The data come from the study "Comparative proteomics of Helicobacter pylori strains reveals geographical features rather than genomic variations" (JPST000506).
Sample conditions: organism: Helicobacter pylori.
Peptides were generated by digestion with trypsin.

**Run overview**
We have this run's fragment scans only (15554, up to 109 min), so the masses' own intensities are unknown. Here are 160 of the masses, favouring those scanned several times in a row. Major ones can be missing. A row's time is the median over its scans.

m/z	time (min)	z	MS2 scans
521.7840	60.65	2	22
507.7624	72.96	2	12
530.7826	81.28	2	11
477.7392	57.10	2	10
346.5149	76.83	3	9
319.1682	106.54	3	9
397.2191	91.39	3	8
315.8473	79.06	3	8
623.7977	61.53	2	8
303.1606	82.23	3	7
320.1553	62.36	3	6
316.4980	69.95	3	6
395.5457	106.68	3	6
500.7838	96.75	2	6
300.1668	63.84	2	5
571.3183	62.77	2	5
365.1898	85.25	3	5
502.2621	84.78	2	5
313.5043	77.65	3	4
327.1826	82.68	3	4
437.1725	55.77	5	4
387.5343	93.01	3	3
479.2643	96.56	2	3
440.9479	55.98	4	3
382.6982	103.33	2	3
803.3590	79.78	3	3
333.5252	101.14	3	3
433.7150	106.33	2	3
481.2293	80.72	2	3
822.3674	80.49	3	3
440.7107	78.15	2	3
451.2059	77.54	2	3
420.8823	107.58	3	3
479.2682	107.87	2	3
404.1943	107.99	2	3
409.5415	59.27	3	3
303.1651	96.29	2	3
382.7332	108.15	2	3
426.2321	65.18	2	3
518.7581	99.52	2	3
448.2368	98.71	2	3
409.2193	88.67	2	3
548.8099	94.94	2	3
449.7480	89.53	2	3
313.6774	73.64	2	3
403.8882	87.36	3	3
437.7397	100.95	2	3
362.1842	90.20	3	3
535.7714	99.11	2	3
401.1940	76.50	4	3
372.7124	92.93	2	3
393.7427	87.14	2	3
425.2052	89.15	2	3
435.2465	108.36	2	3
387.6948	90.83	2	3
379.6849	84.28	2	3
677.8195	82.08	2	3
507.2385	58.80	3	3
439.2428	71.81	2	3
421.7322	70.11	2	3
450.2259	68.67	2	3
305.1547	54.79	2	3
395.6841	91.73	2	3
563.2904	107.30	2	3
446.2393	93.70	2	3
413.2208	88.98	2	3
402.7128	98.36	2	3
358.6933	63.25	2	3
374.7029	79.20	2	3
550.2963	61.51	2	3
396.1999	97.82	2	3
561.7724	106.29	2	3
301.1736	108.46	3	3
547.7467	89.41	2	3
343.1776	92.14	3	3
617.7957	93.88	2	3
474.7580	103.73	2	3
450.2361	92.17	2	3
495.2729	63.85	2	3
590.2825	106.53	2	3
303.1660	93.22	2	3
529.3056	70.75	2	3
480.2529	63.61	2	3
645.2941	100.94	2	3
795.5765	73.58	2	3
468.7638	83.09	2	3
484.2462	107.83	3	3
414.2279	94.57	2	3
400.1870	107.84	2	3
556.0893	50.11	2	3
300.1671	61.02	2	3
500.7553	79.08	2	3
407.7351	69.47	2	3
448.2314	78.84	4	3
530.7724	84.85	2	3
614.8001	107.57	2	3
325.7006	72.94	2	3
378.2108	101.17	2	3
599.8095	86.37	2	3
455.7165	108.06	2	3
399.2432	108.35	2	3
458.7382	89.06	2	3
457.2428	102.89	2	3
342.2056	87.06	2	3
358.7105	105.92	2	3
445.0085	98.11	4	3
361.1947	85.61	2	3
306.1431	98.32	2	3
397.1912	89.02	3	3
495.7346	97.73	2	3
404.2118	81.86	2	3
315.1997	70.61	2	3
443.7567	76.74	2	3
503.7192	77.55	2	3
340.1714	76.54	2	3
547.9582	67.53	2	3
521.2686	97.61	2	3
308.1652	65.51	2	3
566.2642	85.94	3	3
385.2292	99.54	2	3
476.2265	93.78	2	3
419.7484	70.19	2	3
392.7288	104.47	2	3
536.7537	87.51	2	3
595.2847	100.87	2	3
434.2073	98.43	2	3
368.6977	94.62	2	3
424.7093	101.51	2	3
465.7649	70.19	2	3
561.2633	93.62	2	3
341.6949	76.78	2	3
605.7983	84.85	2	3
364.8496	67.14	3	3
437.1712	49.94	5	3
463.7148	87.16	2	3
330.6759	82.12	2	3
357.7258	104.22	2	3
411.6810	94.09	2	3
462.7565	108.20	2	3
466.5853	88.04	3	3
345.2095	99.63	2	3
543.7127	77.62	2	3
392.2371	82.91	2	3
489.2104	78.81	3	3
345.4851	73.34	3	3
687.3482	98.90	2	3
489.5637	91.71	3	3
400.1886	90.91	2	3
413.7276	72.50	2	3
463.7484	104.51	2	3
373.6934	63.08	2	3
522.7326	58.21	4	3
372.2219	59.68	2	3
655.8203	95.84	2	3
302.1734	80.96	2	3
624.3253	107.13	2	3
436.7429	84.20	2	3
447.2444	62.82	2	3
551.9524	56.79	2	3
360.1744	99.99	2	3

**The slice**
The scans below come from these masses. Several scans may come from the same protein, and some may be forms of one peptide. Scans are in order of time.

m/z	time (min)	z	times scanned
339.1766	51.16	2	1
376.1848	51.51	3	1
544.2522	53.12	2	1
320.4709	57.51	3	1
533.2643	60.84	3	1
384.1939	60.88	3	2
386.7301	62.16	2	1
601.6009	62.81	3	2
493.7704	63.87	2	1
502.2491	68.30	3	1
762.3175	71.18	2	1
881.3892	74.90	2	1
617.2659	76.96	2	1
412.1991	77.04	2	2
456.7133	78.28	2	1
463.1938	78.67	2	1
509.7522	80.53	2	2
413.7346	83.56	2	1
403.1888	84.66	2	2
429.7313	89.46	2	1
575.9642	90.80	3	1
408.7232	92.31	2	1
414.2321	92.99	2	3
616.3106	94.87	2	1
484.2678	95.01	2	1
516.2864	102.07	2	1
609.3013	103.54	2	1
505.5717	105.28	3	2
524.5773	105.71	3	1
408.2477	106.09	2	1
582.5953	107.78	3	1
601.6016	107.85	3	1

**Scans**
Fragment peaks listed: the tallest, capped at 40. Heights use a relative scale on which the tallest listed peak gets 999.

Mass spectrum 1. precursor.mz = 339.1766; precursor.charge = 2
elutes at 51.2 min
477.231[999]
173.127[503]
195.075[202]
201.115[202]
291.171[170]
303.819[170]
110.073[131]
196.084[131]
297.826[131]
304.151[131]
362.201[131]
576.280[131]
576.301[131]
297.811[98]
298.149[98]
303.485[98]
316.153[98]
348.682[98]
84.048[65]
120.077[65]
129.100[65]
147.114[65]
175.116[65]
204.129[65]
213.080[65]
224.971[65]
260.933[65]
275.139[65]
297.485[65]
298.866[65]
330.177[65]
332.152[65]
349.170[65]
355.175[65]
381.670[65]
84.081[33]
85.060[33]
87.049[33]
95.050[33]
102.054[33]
Shortlist:
* TVDASGK	99%
Fragment ions:
477.231,y5
173.127,a2
291.171,y3
362.201,y4
576.301,y6
298.149,b3-H2O
316.153,b3
129.100,y1-H2O
147.114,y1
204.129,y2
330.177,p-H2O++
84.081,Imm-K-NH3

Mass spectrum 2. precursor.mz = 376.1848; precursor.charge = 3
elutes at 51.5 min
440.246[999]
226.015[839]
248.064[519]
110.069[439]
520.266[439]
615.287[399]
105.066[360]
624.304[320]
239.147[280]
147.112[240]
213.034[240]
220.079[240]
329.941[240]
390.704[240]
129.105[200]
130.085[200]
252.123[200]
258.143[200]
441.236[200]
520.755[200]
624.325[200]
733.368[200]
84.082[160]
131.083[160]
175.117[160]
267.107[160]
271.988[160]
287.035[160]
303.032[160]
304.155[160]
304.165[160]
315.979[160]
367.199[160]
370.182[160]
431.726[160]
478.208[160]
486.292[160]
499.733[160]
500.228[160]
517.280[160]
Shortlist:
* SC(+57.02)VRPGGHEK	99%
Fragment ions:
440.246,y8++
248.064,b2
110.069,Imm-H
520.266,y9++
624.304,y6
147.112,y1
220.079,a2
390.704,y7++
129.105,y1-H2O
130.085,y1-NH3
252.123,b4++
258.143,y2-H2O
84.082,Imm-K-NH3
267.107,internal HE
304.155,y6-NH3++
370.182,p-H2O+++
431.726,y8-NH3++
478.208,internal PGGHE

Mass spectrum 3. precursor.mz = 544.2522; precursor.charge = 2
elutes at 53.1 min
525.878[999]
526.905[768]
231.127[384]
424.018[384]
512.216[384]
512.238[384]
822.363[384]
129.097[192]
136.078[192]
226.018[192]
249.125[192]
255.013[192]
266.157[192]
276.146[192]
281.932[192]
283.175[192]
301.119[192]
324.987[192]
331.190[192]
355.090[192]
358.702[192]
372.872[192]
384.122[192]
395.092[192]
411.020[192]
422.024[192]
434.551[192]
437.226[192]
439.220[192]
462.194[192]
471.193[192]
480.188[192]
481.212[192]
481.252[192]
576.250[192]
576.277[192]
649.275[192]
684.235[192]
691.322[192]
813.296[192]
Shortlist:
* KHMDHYEK	99%
Fragment ions:
512.238,b4
822.363,y6
136.078,Imm-Y
249.125,b2-NH3
266.157,b2
276.146,y2
439.220,y3
462.194,b7-H2O++
471.193,b7++
480.188,y7++
576.277,y4
649.275,b5
691.322,y5

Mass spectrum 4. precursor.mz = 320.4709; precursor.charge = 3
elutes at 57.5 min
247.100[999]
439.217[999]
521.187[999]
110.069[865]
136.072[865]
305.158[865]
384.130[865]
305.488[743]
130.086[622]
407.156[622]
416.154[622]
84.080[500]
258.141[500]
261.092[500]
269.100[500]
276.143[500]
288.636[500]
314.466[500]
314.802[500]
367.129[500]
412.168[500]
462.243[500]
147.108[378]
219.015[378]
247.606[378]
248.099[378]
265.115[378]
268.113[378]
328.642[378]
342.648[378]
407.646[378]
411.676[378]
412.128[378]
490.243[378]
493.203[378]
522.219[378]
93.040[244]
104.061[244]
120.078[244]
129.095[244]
Relative to scan 3, this peptide measures about 128.10 Da lighter. Shared peaks include that scan's y2 and y3. Shifted by that mass: scan 3's b4 to 384.130 (b3 here), b5 to 521.187 (b4 here).
Shortlist:
* HMDHYEK	98%
Fragment ions:
439.217,y3
521.187,b4
110.069,Imm-H
136.072,Imm-Y
384.130,b3
130.086,y1-NH3
407.156,b6++
416.154,internal DHY
84.080,Imm-K-NH3
258.141,y2-H2O
261.092,b4++
269.100,b2
276.143,y2
288.636,y4++
314.466,p-H2O+++
314.802,p-NH3+++
147.108,y1
411.676,y6++

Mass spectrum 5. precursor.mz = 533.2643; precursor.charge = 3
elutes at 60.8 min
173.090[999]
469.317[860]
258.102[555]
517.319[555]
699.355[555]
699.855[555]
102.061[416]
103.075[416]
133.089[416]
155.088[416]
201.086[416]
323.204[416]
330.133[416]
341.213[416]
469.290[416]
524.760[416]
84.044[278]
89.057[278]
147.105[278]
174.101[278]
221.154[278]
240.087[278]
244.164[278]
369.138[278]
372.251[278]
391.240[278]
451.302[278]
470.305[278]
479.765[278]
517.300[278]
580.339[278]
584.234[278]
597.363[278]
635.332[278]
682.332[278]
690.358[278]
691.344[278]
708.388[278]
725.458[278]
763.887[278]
Shortlist:
* AEEQENTAQQPPKK	99%
Fragment ions:
173.090,a2
469.317,y4
699.355,y12++
699.855,y12++ iso1
201.086,b2
323.204,internal PPK
330.133,b3
84.044,Imm-E-H2O
372.251,y3
451.302,y4-H2O
580.339,y5-NH3
597.363,y5
690.358,y12-H2O++
708.388,y6-NH3
725.458,y6
763.887,y13++

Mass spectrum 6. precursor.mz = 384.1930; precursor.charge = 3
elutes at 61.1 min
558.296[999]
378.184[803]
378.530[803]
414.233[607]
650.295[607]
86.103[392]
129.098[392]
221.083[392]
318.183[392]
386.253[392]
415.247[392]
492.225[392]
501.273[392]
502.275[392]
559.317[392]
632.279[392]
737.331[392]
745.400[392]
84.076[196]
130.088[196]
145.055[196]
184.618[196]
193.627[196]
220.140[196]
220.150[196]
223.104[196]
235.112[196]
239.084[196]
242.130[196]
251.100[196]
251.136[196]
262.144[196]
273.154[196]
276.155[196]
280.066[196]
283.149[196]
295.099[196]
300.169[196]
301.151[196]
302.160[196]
Shortlist:
* (+57.02)-RSISGTDTEK	75%
* anything else	25%
Fragment ions:
558.296,b5
378.184,p-H2O+++
378.530,p-NH3+++
414.233,b3
650.295,y6
129.098,y1-H2O
386.253,a3
492.225,y4
501.273,b4
632.279,y6-H2O
737.331,y7
130.088,y1-NH3
242.130,b4-H2O++
251.136,b4++
273.154,a2
276.155,y2
283.149,b2-H2O
301.151,b2

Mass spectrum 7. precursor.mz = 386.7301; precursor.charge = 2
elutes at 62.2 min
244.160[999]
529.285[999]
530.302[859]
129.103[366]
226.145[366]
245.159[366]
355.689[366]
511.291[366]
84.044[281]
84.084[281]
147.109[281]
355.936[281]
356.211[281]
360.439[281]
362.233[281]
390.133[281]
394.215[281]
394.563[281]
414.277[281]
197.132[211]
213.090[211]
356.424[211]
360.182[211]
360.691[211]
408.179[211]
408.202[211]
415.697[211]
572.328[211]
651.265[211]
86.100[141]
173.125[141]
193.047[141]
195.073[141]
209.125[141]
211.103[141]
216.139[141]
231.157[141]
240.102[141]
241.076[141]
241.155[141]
Shortlist:
* ATLKDPK	60%
* anything else	40%
Fragment ions:
244.160,y2
529.285,b5
129.103,y1-H2O
245.159,y2 iso1
511.291,b5-H2O
147.109,y1
414.277,b4

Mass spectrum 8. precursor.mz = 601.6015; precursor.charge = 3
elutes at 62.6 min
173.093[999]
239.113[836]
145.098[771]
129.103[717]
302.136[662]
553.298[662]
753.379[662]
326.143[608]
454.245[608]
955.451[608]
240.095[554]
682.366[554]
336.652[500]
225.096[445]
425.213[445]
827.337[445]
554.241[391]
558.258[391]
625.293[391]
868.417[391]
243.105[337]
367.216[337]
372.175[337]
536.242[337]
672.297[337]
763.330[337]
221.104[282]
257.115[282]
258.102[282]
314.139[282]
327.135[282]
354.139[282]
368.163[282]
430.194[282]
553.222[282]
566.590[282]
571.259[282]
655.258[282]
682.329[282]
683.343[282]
Shortlist:
* TAEQQNASDAEVSH(+57.02)MK	25%
* TAEQQNASD(+57.02)AEVSHMK	5%
* anything else	70%
Fragment ions (top candidate):
173.093,b2
145.098,a2
129.103,y1-H2O
302.136,b3
558.258,b5
672.297,b6
763.330,b14++
430.194,b4

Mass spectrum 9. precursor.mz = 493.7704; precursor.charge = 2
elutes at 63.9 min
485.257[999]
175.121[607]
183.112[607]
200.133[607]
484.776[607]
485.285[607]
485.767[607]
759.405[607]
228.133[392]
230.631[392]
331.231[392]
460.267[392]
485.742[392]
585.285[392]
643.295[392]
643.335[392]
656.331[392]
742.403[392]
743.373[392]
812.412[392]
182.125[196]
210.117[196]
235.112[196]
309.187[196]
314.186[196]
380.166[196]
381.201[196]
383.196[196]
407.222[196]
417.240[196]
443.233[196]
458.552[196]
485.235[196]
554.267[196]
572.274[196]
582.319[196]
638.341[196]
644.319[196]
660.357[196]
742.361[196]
Shortlist:
* QVVAEERR	98%
Fragment ions:
485.257,p-NH3++
175.121,y1
200.133,a2
484.776,p-H2O++
485.285,p-H2O++ iso1
485.767,p-NH3++ iso1
759.405,y6
228.133,b2
331.231,y2
460.267,y3
643.335,y5-NH3
656.331,b6
742.403,y6-NH3
812.412,b7
210.117,b2-H2O
309.187,b3-H2O
314.186,y2-NH3
381.201,b4-NH3
443.233,y3-NH3
572.274,y4-NH3
638.341,b6-H2O
660.357,y5

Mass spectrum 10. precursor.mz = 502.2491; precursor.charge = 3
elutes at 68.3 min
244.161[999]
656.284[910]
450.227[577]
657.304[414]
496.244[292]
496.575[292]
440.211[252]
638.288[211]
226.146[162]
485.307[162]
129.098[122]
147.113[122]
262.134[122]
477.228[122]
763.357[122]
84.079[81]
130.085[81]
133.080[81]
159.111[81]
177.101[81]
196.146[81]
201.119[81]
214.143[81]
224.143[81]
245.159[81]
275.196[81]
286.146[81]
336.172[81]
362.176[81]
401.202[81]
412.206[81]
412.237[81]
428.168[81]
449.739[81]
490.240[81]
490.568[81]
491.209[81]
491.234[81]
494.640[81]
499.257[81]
Shortlist:
* QLHEYATK(+57.02)NTDK	35%
* anything else	65%
Fragment ions:
496.244,p-H2O+++
496.575,p-NH3+++
147.113,y1
262.134,y2
477.228,y4
84.079,Imm-K-NH3
130.085,y1-NH3
224.143,b2-H2O
336.172,b5++
362.176,b3-NH3
490.240,b4-H2O
491.234,b4-NH3
499.257,y8++

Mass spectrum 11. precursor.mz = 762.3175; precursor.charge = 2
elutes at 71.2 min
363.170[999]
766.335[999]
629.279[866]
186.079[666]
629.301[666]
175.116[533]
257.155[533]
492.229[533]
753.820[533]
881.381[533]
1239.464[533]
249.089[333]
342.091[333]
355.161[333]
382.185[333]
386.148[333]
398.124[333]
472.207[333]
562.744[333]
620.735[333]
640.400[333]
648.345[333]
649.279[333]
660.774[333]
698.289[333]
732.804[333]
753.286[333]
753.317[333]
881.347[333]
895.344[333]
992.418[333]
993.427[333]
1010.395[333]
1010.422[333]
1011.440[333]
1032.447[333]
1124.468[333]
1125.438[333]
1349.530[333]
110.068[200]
Shortlist:
* AGGVDNEDHHEGMR	99%
Fragment ions:
363.170,y3
766.335,y6
629.279,y5
175.116,y1
492.229,y4
753.820,p-NH3++
881.381,y7
1239.464,y10
382.185,b5-H2O
562.744,y9++
660.774,y11-H2O++
698.289,y12++
753.317,p-H2O++
895.344,b9
992.418,y8-H2O
993.427,y8-H2O iso1
1010.422,y8
1011.440,y8 iso1
1032.447,b10
1124.468,y9
1349.530,b13

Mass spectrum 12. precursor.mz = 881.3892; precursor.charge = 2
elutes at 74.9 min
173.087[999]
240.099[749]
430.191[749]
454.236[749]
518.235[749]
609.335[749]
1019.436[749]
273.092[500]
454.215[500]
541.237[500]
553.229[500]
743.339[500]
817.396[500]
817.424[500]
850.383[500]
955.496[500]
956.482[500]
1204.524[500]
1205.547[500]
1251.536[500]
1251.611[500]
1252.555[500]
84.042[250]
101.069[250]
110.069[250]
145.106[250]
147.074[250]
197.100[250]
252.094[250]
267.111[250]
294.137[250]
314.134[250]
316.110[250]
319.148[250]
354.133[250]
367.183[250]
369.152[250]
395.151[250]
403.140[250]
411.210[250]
Shortlist:
* TAEQQNASDAEVSHM(+15.99)K	90%
Fragment ions:
173.087,b2
430.191,b4
454.236,y4-CH4SO
518.235,y4
1019.436,y9
541.237,b5-NH3
743.339,b7
817.396,y7
1204.524,y11
84.042,Imm-E-H2O
101.069,Imm-Q
110.069,Imm-H
294.137,y2
316.110,internal DAE
403.140,internal SDAE

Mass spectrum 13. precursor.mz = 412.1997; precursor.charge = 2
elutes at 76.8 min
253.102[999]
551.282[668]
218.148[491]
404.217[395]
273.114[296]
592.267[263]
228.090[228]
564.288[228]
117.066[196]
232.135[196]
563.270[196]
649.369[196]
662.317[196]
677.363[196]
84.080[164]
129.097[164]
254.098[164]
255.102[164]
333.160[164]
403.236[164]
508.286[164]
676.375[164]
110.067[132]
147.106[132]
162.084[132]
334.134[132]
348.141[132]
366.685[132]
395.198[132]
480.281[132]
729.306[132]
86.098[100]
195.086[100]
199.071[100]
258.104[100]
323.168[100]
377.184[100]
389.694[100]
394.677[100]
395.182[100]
Shortlist:
* (+57.02)-SQFADAK	75%
* anything else	25%
Fragment ions:
551.282,y5
218.148,y2
404.217,y4
273.114,b2
117.066,a1
662.317,y6-NH3
84.080,Imm-K-NH3
255.102,b2-H2O
334.134,internal FAD
258.104,internal ADA

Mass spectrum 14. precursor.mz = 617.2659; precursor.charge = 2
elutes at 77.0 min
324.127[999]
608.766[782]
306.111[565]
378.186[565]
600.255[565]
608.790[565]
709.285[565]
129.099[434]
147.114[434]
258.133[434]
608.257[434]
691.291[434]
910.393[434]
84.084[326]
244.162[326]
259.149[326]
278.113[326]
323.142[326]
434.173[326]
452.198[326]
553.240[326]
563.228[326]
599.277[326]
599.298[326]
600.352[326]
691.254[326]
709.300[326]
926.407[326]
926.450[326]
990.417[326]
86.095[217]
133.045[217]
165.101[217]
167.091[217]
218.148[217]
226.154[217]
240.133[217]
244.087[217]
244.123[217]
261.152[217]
Shortlist:
* EH(+57.02)QEQFC(+57.02)AK	40%
* (+57.02)-EHQEQFC(+57.02)AK	30%
* anything else	30%
Fragment ions (top candidate):
324.127,b2
608.766,p-NH3++
306.111,b2-H2O
378.186,y3
709.285,b5
129.099,y1-H2O
147.114,y1
608.257,p-H2O++
691.291,b5-H2O
910.393,y7
323.142,internal H(+57.02)Q
434.173,b3-H2O
452.198,b3
563.228,b4-H2O
133.045,Imm-C(cam)
218.148,y2

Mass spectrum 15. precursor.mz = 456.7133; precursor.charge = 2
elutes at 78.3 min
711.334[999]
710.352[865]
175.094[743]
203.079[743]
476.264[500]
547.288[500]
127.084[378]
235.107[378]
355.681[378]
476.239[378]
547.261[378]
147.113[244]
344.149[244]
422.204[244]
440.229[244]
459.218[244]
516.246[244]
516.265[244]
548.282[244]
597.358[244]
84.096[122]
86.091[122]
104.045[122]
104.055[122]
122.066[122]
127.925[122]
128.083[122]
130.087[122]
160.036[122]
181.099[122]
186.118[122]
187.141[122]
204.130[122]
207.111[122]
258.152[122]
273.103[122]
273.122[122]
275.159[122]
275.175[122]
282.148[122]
Shortlist:
* AMYASNAGK	99%
Fragment ions:
710.352,y7
175.094,a2
203.079,b2
547.288,y6
235.107,internal YA
355.681,y7++
476.239,y5
147.113,y1
459.218,y5-NH3
548.282,y6 iso1
104.055,Imm-M
130.087,y1-NH3
204.130,y2
207.111,internal YA-CO
258.152,y3-NH3
273.122,internal ASN
275.175,y3

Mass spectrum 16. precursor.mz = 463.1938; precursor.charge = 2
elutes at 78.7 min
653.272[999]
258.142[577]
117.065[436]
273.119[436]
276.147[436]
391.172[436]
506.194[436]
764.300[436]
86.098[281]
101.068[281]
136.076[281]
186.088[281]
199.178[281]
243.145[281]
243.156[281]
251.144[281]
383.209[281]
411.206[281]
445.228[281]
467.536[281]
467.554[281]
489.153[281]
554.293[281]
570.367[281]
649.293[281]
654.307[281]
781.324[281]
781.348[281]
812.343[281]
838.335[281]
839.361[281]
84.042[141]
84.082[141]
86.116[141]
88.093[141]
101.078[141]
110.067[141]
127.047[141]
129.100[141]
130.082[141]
Shortlist:
* SGQFDDEK	99%
Fragment ions:
653.272,y5
258.142,y2-H2O
117.065,a2
273.119,b3
276.147,y2
391.172,y3
506.194,y4
764.300,y6-NH3
101.068,Imm-Q
781.324,y6
838.335,y7
84.042,Imm-E-H2O
127.047,b2-H2O
129.100,y1-H2O
130.082,y1-NH3

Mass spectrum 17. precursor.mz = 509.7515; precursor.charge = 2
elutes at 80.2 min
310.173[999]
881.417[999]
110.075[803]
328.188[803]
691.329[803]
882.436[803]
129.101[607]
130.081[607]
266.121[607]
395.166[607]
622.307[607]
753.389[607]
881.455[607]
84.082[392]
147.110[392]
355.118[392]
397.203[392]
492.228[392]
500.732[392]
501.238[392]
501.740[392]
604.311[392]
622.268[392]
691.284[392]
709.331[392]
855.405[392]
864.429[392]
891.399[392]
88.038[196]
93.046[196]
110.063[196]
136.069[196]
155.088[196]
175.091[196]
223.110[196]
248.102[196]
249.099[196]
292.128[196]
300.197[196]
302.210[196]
Shortlist:
* HQENISYK	99%
Fragment ions:
310.173,y2
110.075,a1
691.329,b6-H2O
129.101,y1-H2O
130.081,y1-NH3
266.121,b2
395.166,b3
622.307,b5
753.389,y6
881.455,y7
84.082,Imm-K-NH3
147.110,y1
397.203,y3
500.732,p-H2O++
501.238,p-NH3++
501.740,p-NH3++ iso1
709.331,b6
864.429,y7-NH3
249.099,b2-NH3

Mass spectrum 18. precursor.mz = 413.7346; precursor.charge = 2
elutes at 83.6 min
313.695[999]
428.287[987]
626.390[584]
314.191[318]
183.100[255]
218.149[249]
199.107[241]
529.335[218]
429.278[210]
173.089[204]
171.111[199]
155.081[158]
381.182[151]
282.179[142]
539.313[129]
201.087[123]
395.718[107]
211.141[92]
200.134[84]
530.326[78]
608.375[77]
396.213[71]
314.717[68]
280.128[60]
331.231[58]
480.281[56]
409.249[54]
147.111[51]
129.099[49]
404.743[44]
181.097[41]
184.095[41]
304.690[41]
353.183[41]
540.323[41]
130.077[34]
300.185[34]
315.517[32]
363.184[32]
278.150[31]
Shortlist:
* EAPTPIAK	99%
Fragment ions:
313.695,y6++
428.287,y4
626.390,y6
314.191,y6++ iso1
218.149,y2
199.107,internal PT
529.335,y5
173.089,a2
171.111,internal PT-CO
381.182,b4-H2O
282.179,internal PIA
201.087,b2
211.141,internal PI
608.375,y6-H2O
280.128,b3-H2O
331.231,y3
480.281,internal PTPIA
409.249,internal PTPI
147.111,y1
129.099,y1-H2O
181.097,internal PT-H2O
304.690,y6-H2O++

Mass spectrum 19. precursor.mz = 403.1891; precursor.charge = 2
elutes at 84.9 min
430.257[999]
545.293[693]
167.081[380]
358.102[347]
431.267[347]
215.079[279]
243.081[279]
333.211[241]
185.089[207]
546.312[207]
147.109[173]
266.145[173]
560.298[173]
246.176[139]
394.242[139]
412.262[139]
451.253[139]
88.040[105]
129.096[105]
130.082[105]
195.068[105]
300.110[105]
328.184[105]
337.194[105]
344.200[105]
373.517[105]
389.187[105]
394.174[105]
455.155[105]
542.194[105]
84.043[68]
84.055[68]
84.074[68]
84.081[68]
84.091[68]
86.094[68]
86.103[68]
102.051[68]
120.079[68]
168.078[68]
Shortlist:
* EMDPSVK	95%
Fragment ions:
430.257,y4
167.081,internal PS-H2O
358.102,b3-H2O
431.267,y4 iso1
333.211,y3
185.089,internal PS
147.109,y1
246.176,y2
88.040,Imm-D
130.082,y1-NH3
300.110,internal DPS
394.174,p-H2O++
455.155,b4-H2O
84.043,Imm-E-H2O
84.081,Imm-K-NH3
102.051,a1

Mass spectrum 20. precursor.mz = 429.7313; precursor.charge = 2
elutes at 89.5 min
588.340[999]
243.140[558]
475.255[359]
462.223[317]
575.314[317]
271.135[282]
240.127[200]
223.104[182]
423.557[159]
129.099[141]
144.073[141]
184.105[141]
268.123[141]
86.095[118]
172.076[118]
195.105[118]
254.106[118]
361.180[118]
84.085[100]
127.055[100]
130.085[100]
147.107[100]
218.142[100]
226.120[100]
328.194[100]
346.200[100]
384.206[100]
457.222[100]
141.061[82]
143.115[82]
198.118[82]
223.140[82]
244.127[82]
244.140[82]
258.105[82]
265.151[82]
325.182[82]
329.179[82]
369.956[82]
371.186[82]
Shortlist:
* (+57.02)-NVIEQAK	80%
* anything else	20%
Fragment ions:
588.340,y5
243.140,a2
475.255,y4
271.135,b2
129.099,y1-H2O
144.073,a1
86.095,Imm-L/I
172.076,b1
254.106,b2-NH3
130.085,y1-NH3
147.107,y1
218.142,y2
328.194,y3-H2O
346.200,y3
384.206,b3
457.222,y4-H2O
244.140,a2 iso1
258.105,internal EQ
329.179,y3-NH3
371.186,internal IEQ

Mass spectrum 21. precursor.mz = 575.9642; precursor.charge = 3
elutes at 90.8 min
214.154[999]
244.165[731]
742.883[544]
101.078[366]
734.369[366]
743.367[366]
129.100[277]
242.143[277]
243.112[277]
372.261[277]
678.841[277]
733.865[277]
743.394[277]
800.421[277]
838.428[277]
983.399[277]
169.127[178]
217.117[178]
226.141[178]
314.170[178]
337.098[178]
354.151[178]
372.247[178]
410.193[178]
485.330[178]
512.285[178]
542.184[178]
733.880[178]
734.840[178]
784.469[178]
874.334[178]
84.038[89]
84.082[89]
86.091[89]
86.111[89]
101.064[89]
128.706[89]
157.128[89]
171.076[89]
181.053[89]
Shortlist:
* (+57.02)-ALQNQSDQNNAIKPK	30%
* anything else	70%
Fragment ions:
214.154,a2
244.165,y2
742.883,y13++
734.369,y13-NH3++
129.100,y1-H2O
242.143,b2
243.112,internal QN
372.261,y3
678.841,y12++
733.865,y13-H2O++
743.394,y13++ iso1
485.330,y4
784.469,y7
84.082,Imm-K-NH3

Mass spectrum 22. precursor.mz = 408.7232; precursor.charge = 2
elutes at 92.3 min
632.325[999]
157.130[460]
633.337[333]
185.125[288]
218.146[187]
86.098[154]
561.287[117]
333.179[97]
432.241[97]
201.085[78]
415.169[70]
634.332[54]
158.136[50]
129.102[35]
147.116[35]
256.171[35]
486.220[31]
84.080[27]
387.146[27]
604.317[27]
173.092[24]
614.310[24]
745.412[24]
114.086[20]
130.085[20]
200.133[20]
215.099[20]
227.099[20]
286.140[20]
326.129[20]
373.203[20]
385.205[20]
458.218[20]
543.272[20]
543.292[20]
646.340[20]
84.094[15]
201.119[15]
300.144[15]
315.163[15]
Shortlist:
* AIAEVDAK	99%
Fragment ions:
632.325,y6
157.130,a2
633.337,y6 iso1
185.125,b2
218.146,y2
86.098,Imm-L/I
561.287,y5
333.179,y3
432.241,y4
201.085,internal AE
634.332,y6 iso2
158.136,a2 iso1
129.102,y1-H2O
147.116,y1
256.171,b3
84.080,Imm-K-NH3
173.092,internal AE-CO
614.310,y6-H2O
745.412,y7
130.085,y1-NH3
215.099,internal VD
286.140,internal VDA
373.203,y7++
385.205,b4
543.272,y5-H2O
201.119,y2-NH3
315.163,y3-H2O

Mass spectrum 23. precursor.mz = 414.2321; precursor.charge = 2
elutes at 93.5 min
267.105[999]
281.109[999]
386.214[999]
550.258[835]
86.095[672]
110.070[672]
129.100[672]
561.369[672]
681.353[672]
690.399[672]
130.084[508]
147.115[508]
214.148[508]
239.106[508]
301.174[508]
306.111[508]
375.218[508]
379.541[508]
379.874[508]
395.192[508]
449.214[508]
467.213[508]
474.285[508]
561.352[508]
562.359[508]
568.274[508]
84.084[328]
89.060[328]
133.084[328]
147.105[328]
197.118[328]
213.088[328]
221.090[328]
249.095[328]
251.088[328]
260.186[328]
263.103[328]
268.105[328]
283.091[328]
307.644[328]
Shortlist:
* HESITLK	99%
Fragment ions:
267.105,b2
550.258,b5-H2O
86.095,Imm-L/I
110.070,Imm-H
129.100,y1-H2O
561.369,y5
681.353,b6
690.399,y6
130.084,y1-NH3
147.115,y1
239.106,a2
449.214,b4-H2O
467.213,b4
568.274,b5
249.095,b2-H2O
260.186,y2
268.105,b2 iso1

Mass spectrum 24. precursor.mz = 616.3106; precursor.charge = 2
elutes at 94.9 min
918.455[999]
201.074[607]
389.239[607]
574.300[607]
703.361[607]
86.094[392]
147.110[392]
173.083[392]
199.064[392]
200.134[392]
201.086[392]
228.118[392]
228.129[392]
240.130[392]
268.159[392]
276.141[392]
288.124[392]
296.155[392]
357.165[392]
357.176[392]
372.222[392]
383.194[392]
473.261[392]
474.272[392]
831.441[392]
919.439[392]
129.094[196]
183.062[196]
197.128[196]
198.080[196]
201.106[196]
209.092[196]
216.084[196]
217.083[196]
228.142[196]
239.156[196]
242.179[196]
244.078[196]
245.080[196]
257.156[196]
Shortlist:
* EAISQETPTQK	99%
Fragment ions:
918.455,y8
574.300,y5
703.361,y6
86.094,Imm-L/I
147.110,y1
201.086,b2
296.155,b3-H2O
383.194,b4-H2O
473.261,y4
831.441,y7
257.156,y2-H2O

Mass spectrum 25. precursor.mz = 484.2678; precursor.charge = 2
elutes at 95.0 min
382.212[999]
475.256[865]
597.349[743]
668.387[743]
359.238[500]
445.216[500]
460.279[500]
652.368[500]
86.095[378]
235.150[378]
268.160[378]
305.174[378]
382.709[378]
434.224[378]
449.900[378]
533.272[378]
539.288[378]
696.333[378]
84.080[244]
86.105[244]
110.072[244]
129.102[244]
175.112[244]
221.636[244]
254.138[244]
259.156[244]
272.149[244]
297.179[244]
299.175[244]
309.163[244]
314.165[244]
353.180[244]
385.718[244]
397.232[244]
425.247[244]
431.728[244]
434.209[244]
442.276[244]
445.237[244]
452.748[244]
Shortlist:
* (+57.02)-ELAHTAIR	35%
* E(+57.02)LAHTAIR	20%
* anything else	45%
Fragment ions (top candidate):
475.256,p-H2O++
597.349,y5
668.387,y6
359.238,y3
460.279,y4
86.095,Imm-L/I
382.709,y7-NH3++
110.072,Imm-H
175.112,y1
221.636,y4-H2O++
272.149,a2
299.175,y5++
353.180,b3-H2O
442.276,y4-H2O

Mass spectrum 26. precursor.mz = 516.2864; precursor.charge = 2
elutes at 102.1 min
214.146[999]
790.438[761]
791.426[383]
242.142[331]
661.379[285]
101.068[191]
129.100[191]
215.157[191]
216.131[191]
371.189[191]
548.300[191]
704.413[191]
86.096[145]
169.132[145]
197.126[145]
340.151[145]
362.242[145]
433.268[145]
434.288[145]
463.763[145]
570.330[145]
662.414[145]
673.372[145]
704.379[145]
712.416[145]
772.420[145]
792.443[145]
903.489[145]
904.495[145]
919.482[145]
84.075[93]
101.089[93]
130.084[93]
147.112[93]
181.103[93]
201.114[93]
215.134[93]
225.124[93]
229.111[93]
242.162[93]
Shortlist:
* (+57.02)-ALEIDASKK	80%
* anything else	20%
Fragment ions:
214.146,a2
790.438,y7
242.142,b2
661.379,y6
101.068,a1
129.100,y1-H2O
371.189,b3
548.300,y5
86.096,Imm-L/I
362.242,y3
433.268,y4
772.420,y7-H2O
903.489,y8
904.495,y8 iso1
130.084,y1-NH3
147.112,y1

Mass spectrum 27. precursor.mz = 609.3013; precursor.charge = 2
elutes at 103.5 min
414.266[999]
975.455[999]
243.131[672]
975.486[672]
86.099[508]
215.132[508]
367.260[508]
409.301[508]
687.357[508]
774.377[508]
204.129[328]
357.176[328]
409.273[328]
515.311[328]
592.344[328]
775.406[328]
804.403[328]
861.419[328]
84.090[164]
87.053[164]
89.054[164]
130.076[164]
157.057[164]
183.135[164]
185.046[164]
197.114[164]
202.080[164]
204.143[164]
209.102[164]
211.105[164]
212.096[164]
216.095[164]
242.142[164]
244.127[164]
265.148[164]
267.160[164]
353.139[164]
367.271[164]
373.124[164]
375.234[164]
Shortlist: not identified

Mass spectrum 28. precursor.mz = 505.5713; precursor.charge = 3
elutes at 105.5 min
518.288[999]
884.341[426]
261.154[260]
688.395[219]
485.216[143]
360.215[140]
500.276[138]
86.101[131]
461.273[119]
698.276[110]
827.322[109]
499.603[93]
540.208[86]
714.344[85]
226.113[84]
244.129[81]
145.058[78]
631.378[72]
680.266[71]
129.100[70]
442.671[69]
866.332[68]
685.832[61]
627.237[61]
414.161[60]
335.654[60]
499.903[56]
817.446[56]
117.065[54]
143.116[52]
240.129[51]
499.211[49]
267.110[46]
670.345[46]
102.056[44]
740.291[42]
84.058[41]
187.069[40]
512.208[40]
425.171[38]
Shortlist:
* SGEEHSAEGLGTVNK	99%
Fragment ions:
518.288,y5
884.341,b9
261.154,y2
688.395,y7
360.215,y3
500.276,y5-H2O
461.273,y4
698.276,b7
827.322,b8
540.208,b5
714.344,y14++
244.129,y2-NH3
145.058,b2
631.378,y6
680.266,b7-H2O
129.100,y1-H2O
442.671,b9++
866.332,b9-H2O
685.832,y13++
627.237,b6
414.161,b8++
499.903,p-NH3+++
817.446,y8
117.065,a2
499.211,b10++
267.110,internal EH
102.056,Imm-E
187.069,internal GE
512.208,a5
425.171,internal EHSA

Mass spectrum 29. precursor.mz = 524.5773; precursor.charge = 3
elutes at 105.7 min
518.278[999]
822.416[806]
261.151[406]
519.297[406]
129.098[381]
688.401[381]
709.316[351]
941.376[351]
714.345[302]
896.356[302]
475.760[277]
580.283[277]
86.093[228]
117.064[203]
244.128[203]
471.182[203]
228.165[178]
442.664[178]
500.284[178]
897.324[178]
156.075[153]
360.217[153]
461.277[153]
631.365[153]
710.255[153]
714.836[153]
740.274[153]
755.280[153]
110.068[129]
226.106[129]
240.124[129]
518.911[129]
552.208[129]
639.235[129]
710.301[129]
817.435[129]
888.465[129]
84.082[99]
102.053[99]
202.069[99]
Shortlist:
* (+57.02)-SGEEHSAEGLGTVNK	25%
* NGEEHSTEGLGTVNK	20%
* SGEEH(+57.02)SAEGLGTVNK	20%
* anything else	35%
Fragment ions (top candidate):
518.278,y5
261.151,y2
129.098,y1-H2O
688.401,y7
941.376,b9
714.345,y14++
86.093,Imm-L/I
117.064,a1
244.128,y2-NH3
471.182,b9++
442.664,b8++
500.284,y5-H2O
360.217,y3
461.277,y4
631.365,y6
714.836,y14++ iso1
755.280,b7
110.068,Imm-H
518.911,p-NH3+++
817.435,y8
888.465,y9
84.082,Imm-K-NH3
102.053,Imm-E

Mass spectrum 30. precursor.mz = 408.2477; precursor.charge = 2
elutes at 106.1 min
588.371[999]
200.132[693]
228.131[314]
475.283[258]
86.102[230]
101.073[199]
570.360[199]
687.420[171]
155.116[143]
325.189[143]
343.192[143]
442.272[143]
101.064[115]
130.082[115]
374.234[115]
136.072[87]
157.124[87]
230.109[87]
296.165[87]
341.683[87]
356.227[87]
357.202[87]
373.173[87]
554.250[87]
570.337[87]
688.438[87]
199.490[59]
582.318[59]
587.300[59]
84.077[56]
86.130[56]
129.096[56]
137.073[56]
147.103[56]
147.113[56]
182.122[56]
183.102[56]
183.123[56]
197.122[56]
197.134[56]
Shortlist:
* (+57.02)-AVLTQVK	80%
* anything else	20%
Fragment ions:
588.371,y5
200.132,a2
228.131,b2
475.283,y4
101.073,a1
570.360,y5-H2O
687.420,y6
325.189,internal LTQ-H2O
343.192,internal LTQ
442.272,b4
130.082,y1-NH3
374.234,y3
230.109,internal TQ
356.227,y3-H2O
357.202,y3-NH3
570.337,b5
147.113,y1

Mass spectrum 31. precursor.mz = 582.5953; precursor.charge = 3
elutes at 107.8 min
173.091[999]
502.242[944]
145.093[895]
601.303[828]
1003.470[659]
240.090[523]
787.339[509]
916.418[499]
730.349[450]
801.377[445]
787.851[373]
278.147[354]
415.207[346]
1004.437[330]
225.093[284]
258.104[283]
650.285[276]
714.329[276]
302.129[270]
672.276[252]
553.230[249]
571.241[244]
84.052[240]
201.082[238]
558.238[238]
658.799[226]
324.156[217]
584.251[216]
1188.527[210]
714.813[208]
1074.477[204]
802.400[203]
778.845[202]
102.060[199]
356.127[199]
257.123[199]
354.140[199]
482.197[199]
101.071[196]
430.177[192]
Relative to scan 12, the neutral mass is about 16.00 Da lighter. The peaks in common include scan 12's b2. Shifted by that mass: scan 12's y4 to 502.242, y11 to 1188.527.
Shortlist:
* TAEQQNASDAEVSHMK	99%
Fragment ions:
173.091,b2
502.242,y4
145.093,a2
601.303,y5
1003.470,y9
240.090,internal EQ-H2O
787.339,y14++
916.418,y8
730.349,y6
801.377,y7
787.851,y14++ iso1
278.147,y2
415.207,y3
225.093,internal SH
258.104,internal EQ
650.285,y12-NH3++
714.329,y13-NH3++
302.129,b3
672.276,b6
201.082,internal AE
558.238,b5
658.799,y12++
324.156,internal VSH
1188.527,y11
1074.477,y10
778.845,y14-NH3++
257.123,internal QQ
101.071,Imm-Q
430.177,b4

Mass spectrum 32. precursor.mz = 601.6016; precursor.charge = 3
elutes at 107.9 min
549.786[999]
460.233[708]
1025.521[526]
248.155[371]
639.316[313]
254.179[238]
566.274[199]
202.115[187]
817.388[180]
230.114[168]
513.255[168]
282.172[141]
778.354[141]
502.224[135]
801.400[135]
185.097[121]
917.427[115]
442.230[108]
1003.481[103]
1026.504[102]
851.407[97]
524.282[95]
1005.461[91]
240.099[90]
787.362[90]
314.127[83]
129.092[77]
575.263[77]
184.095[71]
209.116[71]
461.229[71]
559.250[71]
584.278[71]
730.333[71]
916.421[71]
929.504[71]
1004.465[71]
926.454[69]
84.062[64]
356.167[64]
Shortlist: no reliable match

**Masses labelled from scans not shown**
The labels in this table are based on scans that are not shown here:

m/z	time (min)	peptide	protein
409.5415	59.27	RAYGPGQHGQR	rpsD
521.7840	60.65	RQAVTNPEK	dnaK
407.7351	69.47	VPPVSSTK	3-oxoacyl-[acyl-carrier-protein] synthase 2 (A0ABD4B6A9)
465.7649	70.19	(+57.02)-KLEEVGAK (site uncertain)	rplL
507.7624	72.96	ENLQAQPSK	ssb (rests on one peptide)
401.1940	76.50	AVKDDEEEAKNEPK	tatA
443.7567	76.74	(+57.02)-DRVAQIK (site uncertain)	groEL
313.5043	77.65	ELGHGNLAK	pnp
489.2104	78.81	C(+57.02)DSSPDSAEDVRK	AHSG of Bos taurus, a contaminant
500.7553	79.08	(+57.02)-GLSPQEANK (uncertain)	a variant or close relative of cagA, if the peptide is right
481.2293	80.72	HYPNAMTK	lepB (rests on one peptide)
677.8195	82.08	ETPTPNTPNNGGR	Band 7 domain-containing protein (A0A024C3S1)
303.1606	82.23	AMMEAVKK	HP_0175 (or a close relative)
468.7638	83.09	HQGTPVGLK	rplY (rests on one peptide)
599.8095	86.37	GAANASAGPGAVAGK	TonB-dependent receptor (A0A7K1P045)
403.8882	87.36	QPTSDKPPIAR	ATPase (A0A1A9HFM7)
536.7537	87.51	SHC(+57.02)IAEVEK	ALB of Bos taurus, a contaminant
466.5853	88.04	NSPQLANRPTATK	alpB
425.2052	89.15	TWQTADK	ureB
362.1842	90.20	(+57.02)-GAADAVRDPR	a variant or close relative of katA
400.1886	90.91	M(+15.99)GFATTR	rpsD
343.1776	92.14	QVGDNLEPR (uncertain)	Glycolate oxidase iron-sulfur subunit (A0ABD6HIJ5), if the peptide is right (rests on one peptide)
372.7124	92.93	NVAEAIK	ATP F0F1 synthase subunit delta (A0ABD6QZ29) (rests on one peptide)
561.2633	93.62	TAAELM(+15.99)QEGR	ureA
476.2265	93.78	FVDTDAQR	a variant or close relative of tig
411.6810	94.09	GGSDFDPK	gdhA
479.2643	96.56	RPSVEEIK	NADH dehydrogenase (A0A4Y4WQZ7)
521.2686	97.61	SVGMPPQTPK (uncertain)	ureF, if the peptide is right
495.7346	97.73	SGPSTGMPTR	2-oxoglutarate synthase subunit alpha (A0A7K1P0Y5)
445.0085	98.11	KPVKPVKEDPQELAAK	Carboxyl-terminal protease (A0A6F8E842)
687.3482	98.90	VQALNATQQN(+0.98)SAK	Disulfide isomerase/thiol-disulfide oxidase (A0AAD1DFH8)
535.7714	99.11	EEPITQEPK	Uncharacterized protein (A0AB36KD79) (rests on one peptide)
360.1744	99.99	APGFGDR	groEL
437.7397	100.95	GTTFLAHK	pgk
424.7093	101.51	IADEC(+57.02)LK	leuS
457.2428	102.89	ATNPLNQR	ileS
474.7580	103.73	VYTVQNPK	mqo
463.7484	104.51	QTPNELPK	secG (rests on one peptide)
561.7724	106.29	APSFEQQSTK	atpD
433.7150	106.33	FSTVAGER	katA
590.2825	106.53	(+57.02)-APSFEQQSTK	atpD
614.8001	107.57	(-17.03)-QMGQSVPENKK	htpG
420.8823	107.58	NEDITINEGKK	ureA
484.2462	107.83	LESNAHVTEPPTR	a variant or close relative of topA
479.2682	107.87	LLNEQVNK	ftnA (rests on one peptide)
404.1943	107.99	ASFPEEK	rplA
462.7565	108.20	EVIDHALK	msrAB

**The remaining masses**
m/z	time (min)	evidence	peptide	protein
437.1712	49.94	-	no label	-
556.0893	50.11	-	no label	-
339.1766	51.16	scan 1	TVDASGK	lpp20
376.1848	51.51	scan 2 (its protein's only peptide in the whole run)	SC(+57.02)VRPGGHEK	Nitrogen fixation protein NifU (A0A7K1NYC8) (rests on one peptide)
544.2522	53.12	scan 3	KHMDHYEK	Neuraminyllactose-binding hemagglutinin (A0A7K1P149)
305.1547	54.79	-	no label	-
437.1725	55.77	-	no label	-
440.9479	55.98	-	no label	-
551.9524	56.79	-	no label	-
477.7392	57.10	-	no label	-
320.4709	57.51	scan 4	HMDHYEK	Neuraminyllactose-binding hemagglutinin (A0A7K1P149)
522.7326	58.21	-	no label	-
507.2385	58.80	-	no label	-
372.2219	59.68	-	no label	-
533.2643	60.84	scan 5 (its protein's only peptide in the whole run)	AEEQENTAQQPPKK	fliL (rests on one peptide)
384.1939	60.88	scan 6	(+57.02)-RSISGTDTEK (uncertain)	lpp20, if the peptide is right
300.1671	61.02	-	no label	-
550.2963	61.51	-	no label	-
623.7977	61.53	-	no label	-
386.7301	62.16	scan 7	ATLKDPK (uncertain)	ABC transporter substrate-binding protein (A0AAE7TS00), if the peptide is right
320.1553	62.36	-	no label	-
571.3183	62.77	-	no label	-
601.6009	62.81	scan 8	TAEQQNASDAEVSH(+57.02)MK (only a guess)	DUF465 domain-containing protein (A0A024C2Q9), if the peptide is right
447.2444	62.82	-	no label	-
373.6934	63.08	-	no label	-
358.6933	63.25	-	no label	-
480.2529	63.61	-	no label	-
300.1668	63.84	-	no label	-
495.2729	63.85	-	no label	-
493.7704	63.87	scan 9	QVVAEERR	pqqE
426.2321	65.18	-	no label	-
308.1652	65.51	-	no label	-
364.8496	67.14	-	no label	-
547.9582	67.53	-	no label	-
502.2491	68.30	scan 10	QLHEYATK(+57.02)NTDK (only a guess)	DUF1104 domain-containing protein (A0A7K1P0Q4), if the peptide is right
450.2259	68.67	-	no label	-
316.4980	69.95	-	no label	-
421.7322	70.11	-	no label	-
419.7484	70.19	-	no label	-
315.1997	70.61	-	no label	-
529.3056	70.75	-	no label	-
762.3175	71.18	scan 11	AGGVDNEDHHEGMR	RelA/SpoT family protein (A0A7K1P1Q0)
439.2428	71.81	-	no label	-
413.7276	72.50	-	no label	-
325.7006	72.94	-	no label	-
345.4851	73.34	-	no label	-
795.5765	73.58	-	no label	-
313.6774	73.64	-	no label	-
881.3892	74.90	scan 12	TAEQQNASDAEVSHM(+15.99)K	DUF465 domain-containing protein (A0A024C2Q9)
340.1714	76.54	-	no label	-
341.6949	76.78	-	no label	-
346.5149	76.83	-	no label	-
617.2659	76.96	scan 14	EH(+57.02)QEQFC(+57.02)AK (only a guess)	NAD(P)-dependent alcohol dehydrogenase (A0AAE7DUW1), if the peptide is right
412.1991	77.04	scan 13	(+57.02)-SQFADAK (uncertain)	rplJ, if the peptide is right
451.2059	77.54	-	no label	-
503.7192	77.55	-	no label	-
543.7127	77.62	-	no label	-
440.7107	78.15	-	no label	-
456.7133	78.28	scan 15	AMYASNAGK	site-specific DNA-methyltransferase (adenine-specific) (A0A438XZ86)
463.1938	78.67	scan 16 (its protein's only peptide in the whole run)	SGQFDDEK	Cytochrome oxidase maturation protein, cbb3-type (A0ABD6QX00) (rests on one peptide)
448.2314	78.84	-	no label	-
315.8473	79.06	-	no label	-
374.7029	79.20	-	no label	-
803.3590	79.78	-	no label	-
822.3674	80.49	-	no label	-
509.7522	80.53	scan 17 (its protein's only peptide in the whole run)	HQENISYK	IS701 family transposase (A0A1Q9J9N5) (rests on one peptide)
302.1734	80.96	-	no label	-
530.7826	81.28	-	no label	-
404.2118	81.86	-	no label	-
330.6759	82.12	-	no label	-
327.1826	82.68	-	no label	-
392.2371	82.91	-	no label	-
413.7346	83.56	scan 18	EAPTPIAK	infB
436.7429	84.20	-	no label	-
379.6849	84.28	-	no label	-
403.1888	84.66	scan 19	EMDPSVK	nusA
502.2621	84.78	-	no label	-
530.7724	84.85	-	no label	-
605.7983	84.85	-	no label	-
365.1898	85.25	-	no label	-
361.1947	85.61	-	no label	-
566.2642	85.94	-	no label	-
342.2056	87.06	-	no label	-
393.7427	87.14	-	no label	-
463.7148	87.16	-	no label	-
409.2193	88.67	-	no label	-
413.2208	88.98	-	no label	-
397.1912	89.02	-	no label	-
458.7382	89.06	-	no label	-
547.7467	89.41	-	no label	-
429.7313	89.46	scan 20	(+57.02)-NVIEQAK (uncertain)	infB, if the peptide is right
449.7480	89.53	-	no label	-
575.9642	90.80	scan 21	(+57.02)-ALQNQSDQNNAIKPK (only a guess)	SurA protein (A0A4Y4XKU2), if the peptide is right
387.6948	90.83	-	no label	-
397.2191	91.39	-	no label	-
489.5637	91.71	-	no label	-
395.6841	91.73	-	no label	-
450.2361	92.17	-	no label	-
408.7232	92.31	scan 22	AIAEVDAK	a variant or close relative of RelA/SpoT family protein (A0A7K1P1Q0)
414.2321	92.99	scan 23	HESITLK	a variant or close relative of pqqE
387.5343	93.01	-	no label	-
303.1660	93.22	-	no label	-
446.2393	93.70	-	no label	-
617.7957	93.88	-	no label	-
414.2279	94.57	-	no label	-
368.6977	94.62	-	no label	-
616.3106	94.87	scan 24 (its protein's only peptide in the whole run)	EAISQETPTQK	Restriction endonuclease subunit S (A0A7K1NZK6) (rests on one peptide)
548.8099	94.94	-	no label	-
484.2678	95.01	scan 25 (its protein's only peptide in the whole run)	(+57.02)-ELAHTAIR (only a guess)	iscS, if the peptide is right (rests on one peptide)
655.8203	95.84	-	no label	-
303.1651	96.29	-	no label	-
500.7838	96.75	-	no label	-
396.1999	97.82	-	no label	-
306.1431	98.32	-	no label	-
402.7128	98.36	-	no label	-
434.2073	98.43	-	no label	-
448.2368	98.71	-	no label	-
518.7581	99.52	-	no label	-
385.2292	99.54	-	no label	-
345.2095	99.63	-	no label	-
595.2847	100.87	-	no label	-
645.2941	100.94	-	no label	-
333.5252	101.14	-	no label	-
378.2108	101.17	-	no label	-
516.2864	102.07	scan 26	(+57.02)-ALEIDASKK (uncertain)	ABC transporter substrate-binding protein (A0AAE7TS00), if the peptide is right
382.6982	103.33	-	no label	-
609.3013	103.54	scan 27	no label	-
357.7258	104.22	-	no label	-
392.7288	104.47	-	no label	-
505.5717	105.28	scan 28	SGEEHSAEGLGTVNK	Hemolysin (A0A1Q2RUL0)
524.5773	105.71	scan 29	(+57.02)-SGEEHSAEGLGTVNK (only a guess)	Hemolysin (A0A1Q2RUL0), if the peptide is right
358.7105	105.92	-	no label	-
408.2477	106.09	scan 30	(+57.02)-AVLTQVK (uncertain)	nusA, if the peptide is right
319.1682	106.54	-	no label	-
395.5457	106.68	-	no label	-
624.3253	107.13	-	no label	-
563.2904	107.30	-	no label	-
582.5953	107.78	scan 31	TAEQQNASDAEVSHMK	DUF465 domain-containing protein (A0A024C2Q9)
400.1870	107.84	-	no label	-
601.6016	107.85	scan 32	no label	-
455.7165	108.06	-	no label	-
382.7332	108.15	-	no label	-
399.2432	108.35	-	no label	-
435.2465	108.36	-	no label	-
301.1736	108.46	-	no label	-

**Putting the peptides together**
- Scans 3 and 4: 2 peptides of Neuraminyllactose-binding hemagglutinin (F7218_05985, A0A7K1P149). These scans cover residues 233-240 of its 249 residues.
- Scans 9 and 23: 2 peptides of Zinc protease PqqE (pqqE, O25656) or of its close relatives.
- Scans 11 and 22: 2 peptides of RelA/SpoT family protein (F7218_07255, A0A7K1P1Q0) or of its close relatives.